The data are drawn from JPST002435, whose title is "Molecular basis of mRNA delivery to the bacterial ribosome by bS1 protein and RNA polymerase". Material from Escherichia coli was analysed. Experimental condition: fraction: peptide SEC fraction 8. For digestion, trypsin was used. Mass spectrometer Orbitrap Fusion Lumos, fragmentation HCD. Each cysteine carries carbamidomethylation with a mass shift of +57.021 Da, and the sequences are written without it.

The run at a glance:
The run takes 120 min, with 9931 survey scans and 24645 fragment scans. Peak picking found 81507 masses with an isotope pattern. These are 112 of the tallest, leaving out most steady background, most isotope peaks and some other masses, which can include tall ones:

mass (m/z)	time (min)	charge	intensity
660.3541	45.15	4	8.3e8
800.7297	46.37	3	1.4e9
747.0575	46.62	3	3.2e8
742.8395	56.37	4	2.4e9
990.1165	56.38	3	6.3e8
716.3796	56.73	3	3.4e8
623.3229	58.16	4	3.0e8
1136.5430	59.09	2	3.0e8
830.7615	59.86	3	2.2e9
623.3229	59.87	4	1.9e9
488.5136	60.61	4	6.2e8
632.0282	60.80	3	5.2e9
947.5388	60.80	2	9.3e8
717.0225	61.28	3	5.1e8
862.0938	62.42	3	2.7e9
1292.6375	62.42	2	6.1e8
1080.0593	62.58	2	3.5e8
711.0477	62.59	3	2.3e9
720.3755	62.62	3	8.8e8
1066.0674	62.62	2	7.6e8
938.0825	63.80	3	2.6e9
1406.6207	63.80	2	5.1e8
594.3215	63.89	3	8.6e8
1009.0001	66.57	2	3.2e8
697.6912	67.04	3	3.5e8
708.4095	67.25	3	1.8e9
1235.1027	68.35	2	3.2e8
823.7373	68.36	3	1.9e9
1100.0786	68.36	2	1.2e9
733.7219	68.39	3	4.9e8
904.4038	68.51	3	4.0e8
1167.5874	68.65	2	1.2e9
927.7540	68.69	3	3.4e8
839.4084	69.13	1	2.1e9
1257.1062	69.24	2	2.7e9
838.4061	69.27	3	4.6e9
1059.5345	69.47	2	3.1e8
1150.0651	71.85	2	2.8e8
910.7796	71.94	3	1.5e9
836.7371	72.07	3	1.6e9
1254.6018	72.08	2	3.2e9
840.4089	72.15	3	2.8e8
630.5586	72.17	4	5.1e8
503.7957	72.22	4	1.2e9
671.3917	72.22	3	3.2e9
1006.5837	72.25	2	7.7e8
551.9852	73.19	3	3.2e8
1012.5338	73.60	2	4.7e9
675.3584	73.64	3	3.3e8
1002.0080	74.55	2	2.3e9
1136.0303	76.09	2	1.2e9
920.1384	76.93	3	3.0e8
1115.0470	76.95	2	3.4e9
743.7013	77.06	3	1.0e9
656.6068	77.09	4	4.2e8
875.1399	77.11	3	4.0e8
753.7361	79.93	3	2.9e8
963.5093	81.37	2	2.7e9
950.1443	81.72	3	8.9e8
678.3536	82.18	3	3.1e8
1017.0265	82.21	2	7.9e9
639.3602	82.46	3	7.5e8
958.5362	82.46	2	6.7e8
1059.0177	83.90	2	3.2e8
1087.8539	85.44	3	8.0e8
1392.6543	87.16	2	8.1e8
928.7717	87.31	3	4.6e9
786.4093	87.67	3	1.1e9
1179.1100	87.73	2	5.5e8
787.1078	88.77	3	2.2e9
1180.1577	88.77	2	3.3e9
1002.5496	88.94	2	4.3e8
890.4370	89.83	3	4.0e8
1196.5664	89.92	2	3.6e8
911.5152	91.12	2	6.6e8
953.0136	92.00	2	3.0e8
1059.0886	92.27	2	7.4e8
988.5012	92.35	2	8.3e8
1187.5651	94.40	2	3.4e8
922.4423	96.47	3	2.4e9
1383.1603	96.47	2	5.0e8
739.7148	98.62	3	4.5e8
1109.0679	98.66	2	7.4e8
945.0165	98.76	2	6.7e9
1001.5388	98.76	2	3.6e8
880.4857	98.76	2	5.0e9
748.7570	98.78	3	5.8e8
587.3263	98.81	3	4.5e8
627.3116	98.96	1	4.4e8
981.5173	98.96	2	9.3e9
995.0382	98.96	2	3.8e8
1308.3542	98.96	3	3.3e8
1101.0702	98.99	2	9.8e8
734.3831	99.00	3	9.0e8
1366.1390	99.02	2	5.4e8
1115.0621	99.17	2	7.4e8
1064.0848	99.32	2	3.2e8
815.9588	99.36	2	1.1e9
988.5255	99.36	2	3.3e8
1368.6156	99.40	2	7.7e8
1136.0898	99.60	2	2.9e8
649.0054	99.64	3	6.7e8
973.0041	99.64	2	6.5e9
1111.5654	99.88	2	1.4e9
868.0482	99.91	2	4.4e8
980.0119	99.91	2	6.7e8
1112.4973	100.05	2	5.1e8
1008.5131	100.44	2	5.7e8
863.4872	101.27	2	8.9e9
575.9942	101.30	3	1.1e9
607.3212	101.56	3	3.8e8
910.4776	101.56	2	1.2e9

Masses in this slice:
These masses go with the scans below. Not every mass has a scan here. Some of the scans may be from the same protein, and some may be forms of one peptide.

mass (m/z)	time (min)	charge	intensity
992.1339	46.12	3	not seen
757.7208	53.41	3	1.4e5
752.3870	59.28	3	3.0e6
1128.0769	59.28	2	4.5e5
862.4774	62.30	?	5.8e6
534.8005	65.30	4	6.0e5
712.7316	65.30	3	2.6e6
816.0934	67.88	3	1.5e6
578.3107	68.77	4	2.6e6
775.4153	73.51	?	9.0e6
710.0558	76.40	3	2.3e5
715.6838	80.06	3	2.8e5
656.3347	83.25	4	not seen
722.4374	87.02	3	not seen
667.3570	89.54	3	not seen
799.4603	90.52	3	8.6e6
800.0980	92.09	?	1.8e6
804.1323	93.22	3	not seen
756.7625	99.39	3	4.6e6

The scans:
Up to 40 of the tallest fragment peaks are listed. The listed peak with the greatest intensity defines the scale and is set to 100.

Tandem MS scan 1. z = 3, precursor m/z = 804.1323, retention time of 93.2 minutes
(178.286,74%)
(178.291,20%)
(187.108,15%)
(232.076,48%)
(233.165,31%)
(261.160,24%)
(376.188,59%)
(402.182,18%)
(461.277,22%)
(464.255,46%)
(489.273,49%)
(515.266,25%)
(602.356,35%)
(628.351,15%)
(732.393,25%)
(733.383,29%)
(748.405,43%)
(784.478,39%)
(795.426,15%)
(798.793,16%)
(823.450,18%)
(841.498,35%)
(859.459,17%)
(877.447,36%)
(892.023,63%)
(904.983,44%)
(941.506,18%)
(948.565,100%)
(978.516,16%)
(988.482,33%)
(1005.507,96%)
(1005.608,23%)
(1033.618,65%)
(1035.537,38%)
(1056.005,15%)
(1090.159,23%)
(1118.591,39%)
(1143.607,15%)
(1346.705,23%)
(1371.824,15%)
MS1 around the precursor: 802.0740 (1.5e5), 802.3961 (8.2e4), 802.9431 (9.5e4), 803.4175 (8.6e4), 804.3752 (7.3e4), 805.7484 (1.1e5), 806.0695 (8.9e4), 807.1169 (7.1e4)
Fragment matches:
1371.824 y13
784.478 y15^2 +PV
841.498 y16^2 +N
892.023 y17^2 +T
948.565 y18^2 +I
1033.618 y20^2 +GI
1090.159 y21^2 +I
232.076 b2 +AC
402.182 b4 +IG
515.266 b5 +I
628.351 b6 +I
Interpretation: ACIGIITNPVNTTVAIAAE[+14.0157]VLKK - 30%

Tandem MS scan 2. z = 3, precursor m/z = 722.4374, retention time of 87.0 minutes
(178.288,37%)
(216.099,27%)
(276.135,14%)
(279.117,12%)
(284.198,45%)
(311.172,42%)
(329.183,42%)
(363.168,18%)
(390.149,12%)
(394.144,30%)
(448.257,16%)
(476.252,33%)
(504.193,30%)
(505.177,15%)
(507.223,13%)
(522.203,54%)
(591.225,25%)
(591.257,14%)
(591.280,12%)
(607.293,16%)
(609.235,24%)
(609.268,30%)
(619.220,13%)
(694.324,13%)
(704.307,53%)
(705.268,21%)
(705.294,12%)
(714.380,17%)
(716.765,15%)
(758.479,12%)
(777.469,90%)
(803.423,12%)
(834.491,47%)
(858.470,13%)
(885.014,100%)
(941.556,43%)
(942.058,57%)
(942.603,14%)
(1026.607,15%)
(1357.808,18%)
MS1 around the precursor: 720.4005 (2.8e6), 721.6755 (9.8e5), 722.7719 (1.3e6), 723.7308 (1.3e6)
Fragment matches:
758.479 y7
942.603 y9 +AI
1357.808 y13
777.469 y15^2 +PV
834.491 y16^2 +N
885.014 y17^2 +T
941.556 y18^2 +I
1026.607 y20^2 +GI
284.198 b3 +IGI
716.765 parent-NH3^3
311.172 int(NPV)
329.183 int(ITN)
942.058 y18^2 iso1
Interpretation: IGIITNPVNTTVAIAAEVLKK - 90%

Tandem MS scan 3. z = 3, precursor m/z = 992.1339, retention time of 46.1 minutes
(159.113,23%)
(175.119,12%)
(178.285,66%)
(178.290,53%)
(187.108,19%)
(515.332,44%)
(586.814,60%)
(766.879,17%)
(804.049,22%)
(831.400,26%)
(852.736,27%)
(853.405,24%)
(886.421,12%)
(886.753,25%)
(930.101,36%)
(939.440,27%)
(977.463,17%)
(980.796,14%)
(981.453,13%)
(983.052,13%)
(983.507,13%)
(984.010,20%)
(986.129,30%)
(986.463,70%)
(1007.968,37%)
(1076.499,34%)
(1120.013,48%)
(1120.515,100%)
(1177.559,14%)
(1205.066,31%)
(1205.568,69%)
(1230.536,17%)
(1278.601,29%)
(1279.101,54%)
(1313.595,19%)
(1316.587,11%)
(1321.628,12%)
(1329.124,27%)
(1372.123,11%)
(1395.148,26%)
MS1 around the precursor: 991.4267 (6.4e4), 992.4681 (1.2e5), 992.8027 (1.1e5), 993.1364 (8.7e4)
Fragment matches:
175.119 y1 +R
515.332 y5
586.814 y10^2
766.879 y14^2
831.400 y15^2 +E
939.440 y17^2 +TD
1007.968 y18^2 +H
1076.499 y19^2 +H
1120.013 y20^2 +S
1205.066 y22^2 +GI
1278.601 y23^2 +F
1329.124 y24^2 +T
886.421 y24^3
930.101 y25^3 +M
187.108 b2 +SV
1313.595 b12
1230.536 b22^2
159.113 a2
986.129 parent-H2O^3
986.463 parent-NH3^3
886.753 y24^3 iso1
1120.515 y20^2 iso1
1205.568 y22^2 iso1
1279.101 y23^2 iso1
Interpretation: SVMTFGISHHTDETGSDAWREDGLVAR - 99%

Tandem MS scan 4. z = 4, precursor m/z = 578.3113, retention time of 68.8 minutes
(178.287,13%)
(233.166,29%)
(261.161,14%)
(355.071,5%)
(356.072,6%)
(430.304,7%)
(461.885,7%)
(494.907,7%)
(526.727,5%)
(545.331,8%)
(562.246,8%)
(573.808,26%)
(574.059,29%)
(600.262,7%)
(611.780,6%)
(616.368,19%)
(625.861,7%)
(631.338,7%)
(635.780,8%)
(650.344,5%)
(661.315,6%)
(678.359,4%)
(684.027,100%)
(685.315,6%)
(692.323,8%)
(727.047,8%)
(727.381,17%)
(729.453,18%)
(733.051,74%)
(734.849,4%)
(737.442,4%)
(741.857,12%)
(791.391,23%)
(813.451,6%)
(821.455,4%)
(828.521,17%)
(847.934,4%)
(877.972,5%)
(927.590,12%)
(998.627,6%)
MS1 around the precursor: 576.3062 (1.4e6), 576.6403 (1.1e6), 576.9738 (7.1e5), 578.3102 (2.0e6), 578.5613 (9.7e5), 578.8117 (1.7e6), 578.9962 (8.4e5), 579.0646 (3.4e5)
Fragment matches:
430.304 y4
545.331 y5 +D
616.368 y6 +A
729.453 y7 +I
828.521 y8 +V
927.590 y9 +V
998.627 y10 +A
625.861 y12^2 +DH
813.451 y15^2 +FLD
877.972 y16^2 +E
631.338 y17^3 +H
650.344 y18^3 +G
684.027 y19^3 +T
733.051 y20^3 +F
261.161 b2 +IF
692.323 b12^2
461.885 b12^3
741.857 b13^2 +V
494.907 b13^3
791.391 b14^2 +V
847.934 b15^2 +I
233.166 a2
573.808 parent-H2O^4
574.059 parent-NH3^4
Interpretation: IFTGHEFLDDHAVVIADGLIK - 99%

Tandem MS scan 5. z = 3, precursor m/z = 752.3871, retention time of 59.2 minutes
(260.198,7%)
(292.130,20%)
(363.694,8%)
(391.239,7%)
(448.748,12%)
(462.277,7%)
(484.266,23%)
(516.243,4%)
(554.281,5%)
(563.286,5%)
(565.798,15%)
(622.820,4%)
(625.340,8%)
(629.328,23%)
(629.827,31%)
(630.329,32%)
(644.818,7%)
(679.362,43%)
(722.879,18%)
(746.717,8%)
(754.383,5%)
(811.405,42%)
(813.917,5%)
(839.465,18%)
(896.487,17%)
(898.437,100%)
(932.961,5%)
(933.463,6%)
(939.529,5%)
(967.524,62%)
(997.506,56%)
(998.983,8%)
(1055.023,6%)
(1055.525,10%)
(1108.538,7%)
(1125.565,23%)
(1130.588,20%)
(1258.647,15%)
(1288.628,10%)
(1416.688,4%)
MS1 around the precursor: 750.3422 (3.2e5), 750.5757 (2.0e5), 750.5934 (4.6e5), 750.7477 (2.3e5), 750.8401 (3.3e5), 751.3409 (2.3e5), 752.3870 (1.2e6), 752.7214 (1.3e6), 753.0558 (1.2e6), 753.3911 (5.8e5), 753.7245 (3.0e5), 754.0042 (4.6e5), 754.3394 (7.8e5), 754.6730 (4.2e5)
Fragment matches:
260.198 y2 +IK
391.239 y3 +M
462.277 y4 +A
625.340 y5 +Y
754.383 y6 +E
811.405 y7 +G
898.437 y8 +S
997.506 y9 +V
1125.565 y10 +Q
563.286 y10^2
1288.628 y11 +Y
644.818 y11^2
1416.688 y13 +GA
813.917 y15^2 +PI
516.243 b4
629.328 b5 +L
363.694 b6^2 +P
839.465 b7 +I
896.487 b8 +G
448.748 b8^2
967.524 b9 +A
484.266 b9^2
1130.588 b10 +Y
565.798 b10^2
1258.647 b11 +Q
629.827 b11^2
679.362 b12^2 +V
722.879 b13^2 +S
932.961 b17^2
1055.023 b19^2 +MI
1108.538 y10-NH3
554.281 y10-H2O^2
939.529 a9
746.717 parent-NH3^3
292.130 int(YQ)
630.329 int(PIGAYQ)
933.463 b17^2 iso1
1055.525 b19^2 iso1
Interpretation: ERTELPIGAYQVSGEYAMIK - 99%

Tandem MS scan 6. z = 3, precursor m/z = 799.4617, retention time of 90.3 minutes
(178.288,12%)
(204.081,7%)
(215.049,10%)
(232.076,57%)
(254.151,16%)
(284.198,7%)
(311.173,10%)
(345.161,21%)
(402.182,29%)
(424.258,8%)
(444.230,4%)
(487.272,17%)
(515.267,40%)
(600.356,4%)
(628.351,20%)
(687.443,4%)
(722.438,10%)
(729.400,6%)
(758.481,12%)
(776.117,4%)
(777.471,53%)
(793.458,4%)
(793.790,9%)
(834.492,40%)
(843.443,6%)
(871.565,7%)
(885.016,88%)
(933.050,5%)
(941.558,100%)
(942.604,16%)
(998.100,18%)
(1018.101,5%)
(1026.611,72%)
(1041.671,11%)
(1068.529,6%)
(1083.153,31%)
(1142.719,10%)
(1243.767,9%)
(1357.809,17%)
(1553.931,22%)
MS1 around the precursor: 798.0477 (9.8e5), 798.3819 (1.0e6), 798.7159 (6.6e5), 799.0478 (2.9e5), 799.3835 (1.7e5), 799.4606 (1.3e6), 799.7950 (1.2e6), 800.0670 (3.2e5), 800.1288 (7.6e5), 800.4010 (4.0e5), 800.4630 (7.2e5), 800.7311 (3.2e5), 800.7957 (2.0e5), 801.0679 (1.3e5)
Relative to scan 2, this peptide measures about 231.07 Da heavier. Shared peaks include that scan's y7, y9, y13, y15^2, y16^2, y17^2, y18^2 and y20^2. Moved by the same mass: scan 2's b3 to 515.267 (b5 here).
Fragment matches:
687.443 y6
758.481 y7 +A
871.565 y8 +I
942.604 y9 +A
1041.671 y10 +V
1142.719 y11 +T
1243.767 y12 +T
1357.809 y13 +N
1553.931 y15 +PV
777.471 y15^2
834.492 y16^2 +N
885.016 y17^2 +T
941.558 y18^2 +I
998.100 y19^2 +I
1026.611 y20^2 +G
1083.153 y21^2 +I
722.438 y21^3
232.076 b2 +AC
345.161 b3 +I
402.182 b4 +G
515.267 b5 +I
628.351 b6 +I
729.400 b7 +T
843.443 b8 +N
933.050 y18-NH3^2
1018.101 y20-NH3^2
204.081 a2
487.272 a5
600.356 a6
793.458 parent-H2O^3
793.790 parent-NH3^3
284.198 int(IGI)
311.173 int(NPV)
444.230 int(CIGI)
Interpretation: ACIGIITNPVNTTVAIAAEVLKK - 99%

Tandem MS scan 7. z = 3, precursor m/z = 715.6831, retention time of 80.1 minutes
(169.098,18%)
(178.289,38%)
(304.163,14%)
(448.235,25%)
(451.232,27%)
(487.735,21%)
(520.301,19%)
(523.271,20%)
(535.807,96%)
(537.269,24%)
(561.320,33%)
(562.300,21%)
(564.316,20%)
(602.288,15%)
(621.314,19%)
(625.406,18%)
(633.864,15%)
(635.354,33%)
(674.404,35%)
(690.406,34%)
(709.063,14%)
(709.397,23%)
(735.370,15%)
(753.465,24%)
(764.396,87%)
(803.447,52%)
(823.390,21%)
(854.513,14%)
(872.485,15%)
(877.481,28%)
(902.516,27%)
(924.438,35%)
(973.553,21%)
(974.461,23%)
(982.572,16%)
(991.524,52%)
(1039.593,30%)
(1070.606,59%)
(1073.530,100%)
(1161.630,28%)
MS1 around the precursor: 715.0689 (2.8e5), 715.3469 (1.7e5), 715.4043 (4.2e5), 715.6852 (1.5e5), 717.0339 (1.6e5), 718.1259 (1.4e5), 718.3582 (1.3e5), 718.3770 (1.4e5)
Fragment matches:
823.390 y7
924.438 y8 +T
Interpretation: SGCTNYLPTLITTSDELMK with an M+1 precursor - 60%

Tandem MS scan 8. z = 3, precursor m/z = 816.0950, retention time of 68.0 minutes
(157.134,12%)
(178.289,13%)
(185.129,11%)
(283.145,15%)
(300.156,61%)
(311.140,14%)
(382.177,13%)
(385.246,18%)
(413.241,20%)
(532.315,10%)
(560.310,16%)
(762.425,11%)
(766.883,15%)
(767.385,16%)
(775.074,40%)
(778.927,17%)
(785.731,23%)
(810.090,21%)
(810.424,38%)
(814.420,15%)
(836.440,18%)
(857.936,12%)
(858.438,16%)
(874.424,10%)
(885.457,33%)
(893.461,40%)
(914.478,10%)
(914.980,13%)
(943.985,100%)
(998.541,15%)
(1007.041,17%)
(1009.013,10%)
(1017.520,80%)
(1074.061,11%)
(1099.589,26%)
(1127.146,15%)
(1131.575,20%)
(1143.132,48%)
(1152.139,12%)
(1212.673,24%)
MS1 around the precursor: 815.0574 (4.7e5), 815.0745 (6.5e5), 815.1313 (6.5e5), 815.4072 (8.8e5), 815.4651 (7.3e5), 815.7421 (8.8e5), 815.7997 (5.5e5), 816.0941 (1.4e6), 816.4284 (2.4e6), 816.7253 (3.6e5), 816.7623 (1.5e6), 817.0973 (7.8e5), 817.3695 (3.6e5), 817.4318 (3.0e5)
Fragment matches:
814.420 y7
885.457 y8 +A
998.541 y9 +I
1099.589 y10 +T
1212.673 y11 +L
778.927 y15^2
836.440 y16^2 +D
893.461 y17^2 +N
943.985 y18^2 +T
1017.520 y19^2 +F
1074.061 y20^2 +L
1131.575 y21^2 +D
185.129 b2 +LA
300.156 b3 +D
413.241 b4 +L
560.310 b5 +F
1009.013 y19-NH3^2
157.134 a2
385.246 a4
532.315 a5
810.090 parent-H2O^3
810.424 parent-NH3^3
Interpretation: LADLFTNDTSGVLTIATTHTQAR - 99%

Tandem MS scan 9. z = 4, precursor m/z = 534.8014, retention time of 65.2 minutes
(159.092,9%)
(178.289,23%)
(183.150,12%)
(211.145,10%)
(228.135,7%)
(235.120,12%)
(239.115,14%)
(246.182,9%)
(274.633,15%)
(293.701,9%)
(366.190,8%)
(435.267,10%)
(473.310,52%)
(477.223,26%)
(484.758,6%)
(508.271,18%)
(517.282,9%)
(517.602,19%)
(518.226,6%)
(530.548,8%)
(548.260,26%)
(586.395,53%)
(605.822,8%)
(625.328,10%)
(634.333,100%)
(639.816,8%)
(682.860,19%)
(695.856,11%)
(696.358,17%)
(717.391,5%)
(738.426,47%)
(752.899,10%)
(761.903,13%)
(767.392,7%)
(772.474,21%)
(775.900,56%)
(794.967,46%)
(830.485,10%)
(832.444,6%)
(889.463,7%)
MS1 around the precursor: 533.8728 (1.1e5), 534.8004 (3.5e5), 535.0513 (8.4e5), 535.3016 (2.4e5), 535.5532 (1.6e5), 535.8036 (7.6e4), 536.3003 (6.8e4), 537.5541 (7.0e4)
Fragment matches:
246.182 y2 +VK
473.310 y4 +NL
586.395 y5 +L
293.701 y5^2
772.474 y6 +W
435.267 y7^2 +P
738.426 y13^2
794.967 y14^2 +L
830.485 y15^2 +A
235.120 b2 +HP
477.223 b4 +NQ
239.115 b4^2
548.260 b5 +A
274.633 b5^2
484.758 b9^2
605.822 b11^2 +LE
634.333 b12^2 +G
682.860 b13^2 +P
775.900 b14^2 +W
517.602 b14^3
832.444 b15^2 +L
889.463 b16^2 +N
625.328 b12-H2O^2
767.392 b14-NH3^2
530.548 parent-NH3^4
228.135 int(LN)
159.092 immonium W
Interpretation: HPNQALGLHLEGPWLNLVK - 99%

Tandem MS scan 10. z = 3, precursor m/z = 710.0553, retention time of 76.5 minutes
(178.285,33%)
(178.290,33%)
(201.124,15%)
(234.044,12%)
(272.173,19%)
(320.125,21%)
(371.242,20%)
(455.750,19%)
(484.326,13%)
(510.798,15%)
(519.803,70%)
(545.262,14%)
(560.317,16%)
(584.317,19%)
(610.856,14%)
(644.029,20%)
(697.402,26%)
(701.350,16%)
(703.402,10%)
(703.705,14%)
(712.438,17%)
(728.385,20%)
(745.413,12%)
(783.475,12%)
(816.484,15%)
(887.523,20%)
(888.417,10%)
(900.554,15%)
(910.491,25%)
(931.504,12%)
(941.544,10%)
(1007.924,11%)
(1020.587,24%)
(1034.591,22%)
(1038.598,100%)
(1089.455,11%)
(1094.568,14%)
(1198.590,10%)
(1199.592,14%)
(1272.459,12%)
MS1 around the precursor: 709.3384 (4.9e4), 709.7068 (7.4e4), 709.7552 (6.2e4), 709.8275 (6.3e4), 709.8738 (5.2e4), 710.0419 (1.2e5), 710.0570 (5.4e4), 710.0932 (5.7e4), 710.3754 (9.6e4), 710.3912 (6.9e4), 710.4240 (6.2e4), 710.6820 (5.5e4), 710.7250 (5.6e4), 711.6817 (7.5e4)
Fragment matches:
703.402 y6
816.484 y7 +L
887.523 y8 +A
1034.591 y9 +F
584.317 b6
697.402 b7 +I
931.504 b9 +FS
1094.568 b10 +Y
Interpretation: RAGADLIFSYFALDLAEKK - 90%

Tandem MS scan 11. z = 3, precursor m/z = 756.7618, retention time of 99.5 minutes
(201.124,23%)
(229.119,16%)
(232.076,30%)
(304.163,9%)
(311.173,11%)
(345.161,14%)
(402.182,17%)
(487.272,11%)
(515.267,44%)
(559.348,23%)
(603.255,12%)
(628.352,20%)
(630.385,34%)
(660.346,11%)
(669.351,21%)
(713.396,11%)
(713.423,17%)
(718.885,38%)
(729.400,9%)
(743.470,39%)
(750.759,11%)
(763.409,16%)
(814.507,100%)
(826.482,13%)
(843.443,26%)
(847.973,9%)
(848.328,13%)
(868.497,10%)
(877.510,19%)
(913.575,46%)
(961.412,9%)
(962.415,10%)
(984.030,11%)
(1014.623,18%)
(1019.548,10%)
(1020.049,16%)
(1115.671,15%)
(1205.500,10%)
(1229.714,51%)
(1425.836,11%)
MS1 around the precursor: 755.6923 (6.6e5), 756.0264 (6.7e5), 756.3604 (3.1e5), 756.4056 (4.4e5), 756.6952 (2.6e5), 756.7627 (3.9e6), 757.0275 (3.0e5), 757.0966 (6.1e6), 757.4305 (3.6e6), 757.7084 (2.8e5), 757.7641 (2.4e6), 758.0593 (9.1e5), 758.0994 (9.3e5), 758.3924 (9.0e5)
Relative to scan 6, this peptide measures about 128.10 Da lighter. Shared peaks include scan 6's b2, b3, b4, b5, b6, b7 and b8. Shifted by that mass: scan 6's y6 to 559.348 (y5 here), y7 to 630.385 (y6 here), y8 to 743.470 (y7 here), y9 to 814.507 (y8 here), y10 to 913.575 (y9 here).
Fragment matches:
559.348 y5
630.385 y6 +A
743.470 y7 +I
814.507 y8 +A
913.575 y9 +V
1014.623 y10 +T
1115.671 y11 +T
1229.714 y12 +N
1425.836 y14 +PV
713.423 y14^2
877.510 y17^2 +ITN
232.076 b2 +AC
345.161 b3 +I
402.182 b4 +G
515.267 b5 +I
628.352 b6 +I
729.400 b7 +T
843.443 b8 +N
868.497 y17-H2O^2
487.272 a5
750.759 parent-H2O^3
201.124 int(TV)
229.119 int(EV)
311.173 int(NPV)
Interpretation: ACIGIITNPVNTTVAIAAEVLK - 99%

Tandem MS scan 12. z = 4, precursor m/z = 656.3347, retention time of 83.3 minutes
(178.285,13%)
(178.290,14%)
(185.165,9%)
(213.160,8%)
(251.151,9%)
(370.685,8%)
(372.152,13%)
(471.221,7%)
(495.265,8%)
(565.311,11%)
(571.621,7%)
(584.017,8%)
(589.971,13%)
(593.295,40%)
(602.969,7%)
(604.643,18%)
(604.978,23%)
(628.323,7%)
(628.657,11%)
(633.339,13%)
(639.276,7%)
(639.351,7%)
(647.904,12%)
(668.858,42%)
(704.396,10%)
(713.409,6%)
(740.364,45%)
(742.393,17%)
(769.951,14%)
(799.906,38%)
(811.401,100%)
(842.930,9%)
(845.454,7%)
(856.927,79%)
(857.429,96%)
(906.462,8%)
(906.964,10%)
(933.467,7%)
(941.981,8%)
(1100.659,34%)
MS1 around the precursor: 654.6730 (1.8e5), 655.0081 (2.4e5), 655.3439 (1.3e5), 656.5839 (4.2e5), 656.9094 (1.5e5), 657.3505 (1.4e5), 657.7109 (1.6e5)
Fragment matches:
593.295 y5
740.364 y6 +F
370.685 y6^2
811.401 y7 +A
251.151 b2 +HL
495.265 b8^2
633.339 b10^2 +IY
668.858 b11^2 +A
742.393 b12^2 +F
799.906 b13^2 +D
856.927 b14^2 +N
571.621 b14^3
906.462 b15^2 +V
604.643 b15^3
941.981 b16^2 +A
628.323 b16^3
933.467 b16-NH3^2
604.978 b15^3 iso1
628.657 b16^3 iso1
857.429 b14^2 iso1
906.964 b15^2 iso1
Interpretation: HLLPDLHYIYAFDNVAFPYGEK - 90%

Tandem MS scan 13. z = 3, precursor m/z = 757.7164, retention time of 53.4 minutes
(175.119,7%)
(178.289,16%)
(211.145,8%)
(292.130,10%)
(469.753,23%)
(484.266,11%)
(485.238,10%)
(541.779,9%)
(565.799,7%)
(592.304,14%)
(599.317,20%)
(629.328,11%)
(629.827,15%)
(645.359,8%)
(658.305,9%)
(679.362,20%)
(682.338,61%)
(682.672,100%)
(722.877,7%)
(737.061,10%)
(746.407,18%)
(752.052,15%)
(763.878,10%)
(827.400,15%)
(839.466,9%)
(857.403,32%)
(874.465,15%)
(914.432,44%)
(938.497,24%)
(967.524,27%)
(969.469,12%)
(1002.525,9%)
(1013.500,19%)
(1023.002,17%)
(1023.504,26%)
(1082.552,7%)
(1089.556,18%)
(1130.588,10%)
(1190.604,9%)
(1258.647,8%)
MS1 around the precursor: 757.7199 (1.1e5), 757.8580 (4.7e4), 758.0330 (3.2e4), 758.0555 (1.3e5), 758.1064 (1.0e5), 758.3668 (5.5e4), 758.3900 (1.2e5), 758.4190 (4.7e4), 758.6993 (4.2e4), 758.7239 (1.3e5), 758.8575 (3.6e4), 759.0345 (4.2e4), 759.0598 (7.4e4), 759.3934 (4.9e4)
Against scan 5, this peptide measures about 15.99 Da heavier. Shared peaks include that scan's b9, b9^2, b10, b10^2, b11, b11^2, b12^2 and b13^2. Moved by the same mass: scan 5's y7 to 827.400, y8 to 914.432, y9 to 1013.500.
Fragment matches:
827.400 y7
914.432 y8 +S
1013.500 y9 +V
629.328 b5
839.466 b7 +PI
967.524 b9 +GA
484.266 b9^2
1130.588 b10 +Y
565.799 b10^2
1258.647 b11 +Q
629.827 b11^2
679.362 b12^2 +V
722.877 b13^2 +S
292.130 int(GAY)
Interpretation: ERTELPIGAYQVSGEYAM[+15.9949]IK - 90%

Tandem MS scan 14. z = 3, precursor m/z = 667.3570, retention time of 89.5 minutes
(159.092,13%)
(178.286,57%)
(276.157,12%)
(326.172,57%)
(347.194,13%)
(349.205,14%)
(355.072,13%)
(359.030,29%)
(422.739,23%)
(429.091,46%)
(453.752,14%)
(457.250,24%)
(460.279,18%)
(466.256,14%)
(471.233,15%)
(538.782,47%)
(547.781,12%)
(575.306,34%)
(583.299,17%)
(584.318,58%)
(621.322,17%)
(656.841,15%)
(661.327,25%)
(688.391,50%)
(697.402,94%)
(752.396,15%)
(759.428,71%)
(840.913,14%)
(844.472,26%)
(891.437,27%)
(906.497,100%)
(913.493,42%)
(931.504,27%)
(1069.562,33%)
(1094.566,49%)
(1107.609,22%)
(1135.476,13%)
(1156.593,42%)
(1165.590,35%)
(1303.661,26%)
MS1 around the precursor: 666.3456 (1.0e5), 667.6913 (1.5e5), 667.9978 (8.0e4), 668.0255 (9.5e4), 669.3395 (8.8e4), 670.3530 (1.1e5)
Relative to scan 10, the neutral mass is about 128.09 Da lighter. Shared peaks include scan 10's b6, b7, b9 and b10. Moved by the same mass: that scan's y6 to 575.306 (y5 here), y7 to 688.391 (y6 here), y8 to 759.428 (y7 here), y9 to 906.497 (y8 here).
Fragment matches:
276.157 y2 +EK
347.194 y3 +A
460.279 y4 +L
575.306 y5 +D
688.391 y6 +L
759.428 y7 +A
906.497 y8 +F
453.752 y8^2
1069.562 y9 +Y
1156.593 y10 +S
1303.661 y11 +F
471.233 b5
584.318 b6 +L
697.402 b7 +I
349.205 b7^2
844.472 b8 +F
422.739 b8^2
931.504 b9 +S
466.256 b9^2
1094.566 b10 +Y
621.322 b11^2 +F
656.841 b12^2 +A
913.493 b9-H2O
457.250 b9-H2O^2
538.782 b10-H2O^2
Interpretation: RAGADLIFSYFALDLAEK - 99%

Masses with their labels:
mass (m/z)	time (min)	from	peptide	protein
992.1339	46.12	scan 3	SVMTFGISHHTDETGSDAWREDGLVAR	hemB
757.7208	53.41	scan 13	ERTELPIGAYQVSGEYAM[+15.9949]IK	hemB
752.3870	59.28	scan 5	ERTELPIGAYQVSGEYAMIK	hemB
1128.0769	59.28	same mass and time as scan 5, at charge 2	ERTELPIGAYQVSGEYAMIK	hemB
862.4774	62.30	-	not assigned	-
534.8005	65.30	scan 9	HPNQALGLHLEGPWLNLVK	nagA
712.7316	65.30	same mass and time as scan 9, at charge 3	HPNQALGLHLEGPWLNLVK	nagA
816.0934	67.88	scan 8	LADLFTNDTSGVLTIATTHTQAR	cbl
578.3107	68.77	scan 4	IFTGHEFLDDHAVVIADGLIK	nagA
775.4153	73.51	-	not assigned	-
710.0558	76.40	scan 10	RAGADLIFSYFALDLAEKK	hemB
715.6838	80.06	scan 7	SGCTNYLPTLITTSDELMK with an M+1 precursor (uncertain)	nagA, if the peptide is right
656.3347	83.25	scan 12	HLLPDLHYIYAFDNVAFPYGEK	murI
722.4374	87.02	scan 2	IGIITNPVNTTVAIAAEVLKK	mdh
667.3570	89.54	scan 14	RAGADLIFSYFALDLAEK	hemB
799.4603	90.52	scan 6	ACIGIITNPVNTTVAIAAEVLKK	mdh
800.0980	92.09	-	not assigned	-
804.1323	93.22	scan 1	ACIGIITNPVNTTVAIAAE[+14.0157]VLKK (only a guess)	mdh, if the peptide is right
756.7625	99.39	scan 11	ACIGIITNPVNTTVAIAAEVLK	mdh

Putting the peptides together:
- Scans 2, 6 and 11: 3 peptides of Malate dehydrogenase (mdh, P61891). These scans cover residues 112-134 of its 312 residues. Scan 1 may belong here too.
- Scans 3, 5, 10, 13 and 14: 4 peptides of Delta-aminolevulinic acid dehydratase (hemB, P0ACB2). These scans cover residues 75-101, 261-280 and 303-321 of its 324 residues.
- Scans 4 and 9: 2 peptides of N-acetylglucosamine-6-phosphate deacetylase (nagA, P0AF19). These scans cover residues 9-29 and 121-139 of its 382 residues. Scan 7 may belong here too.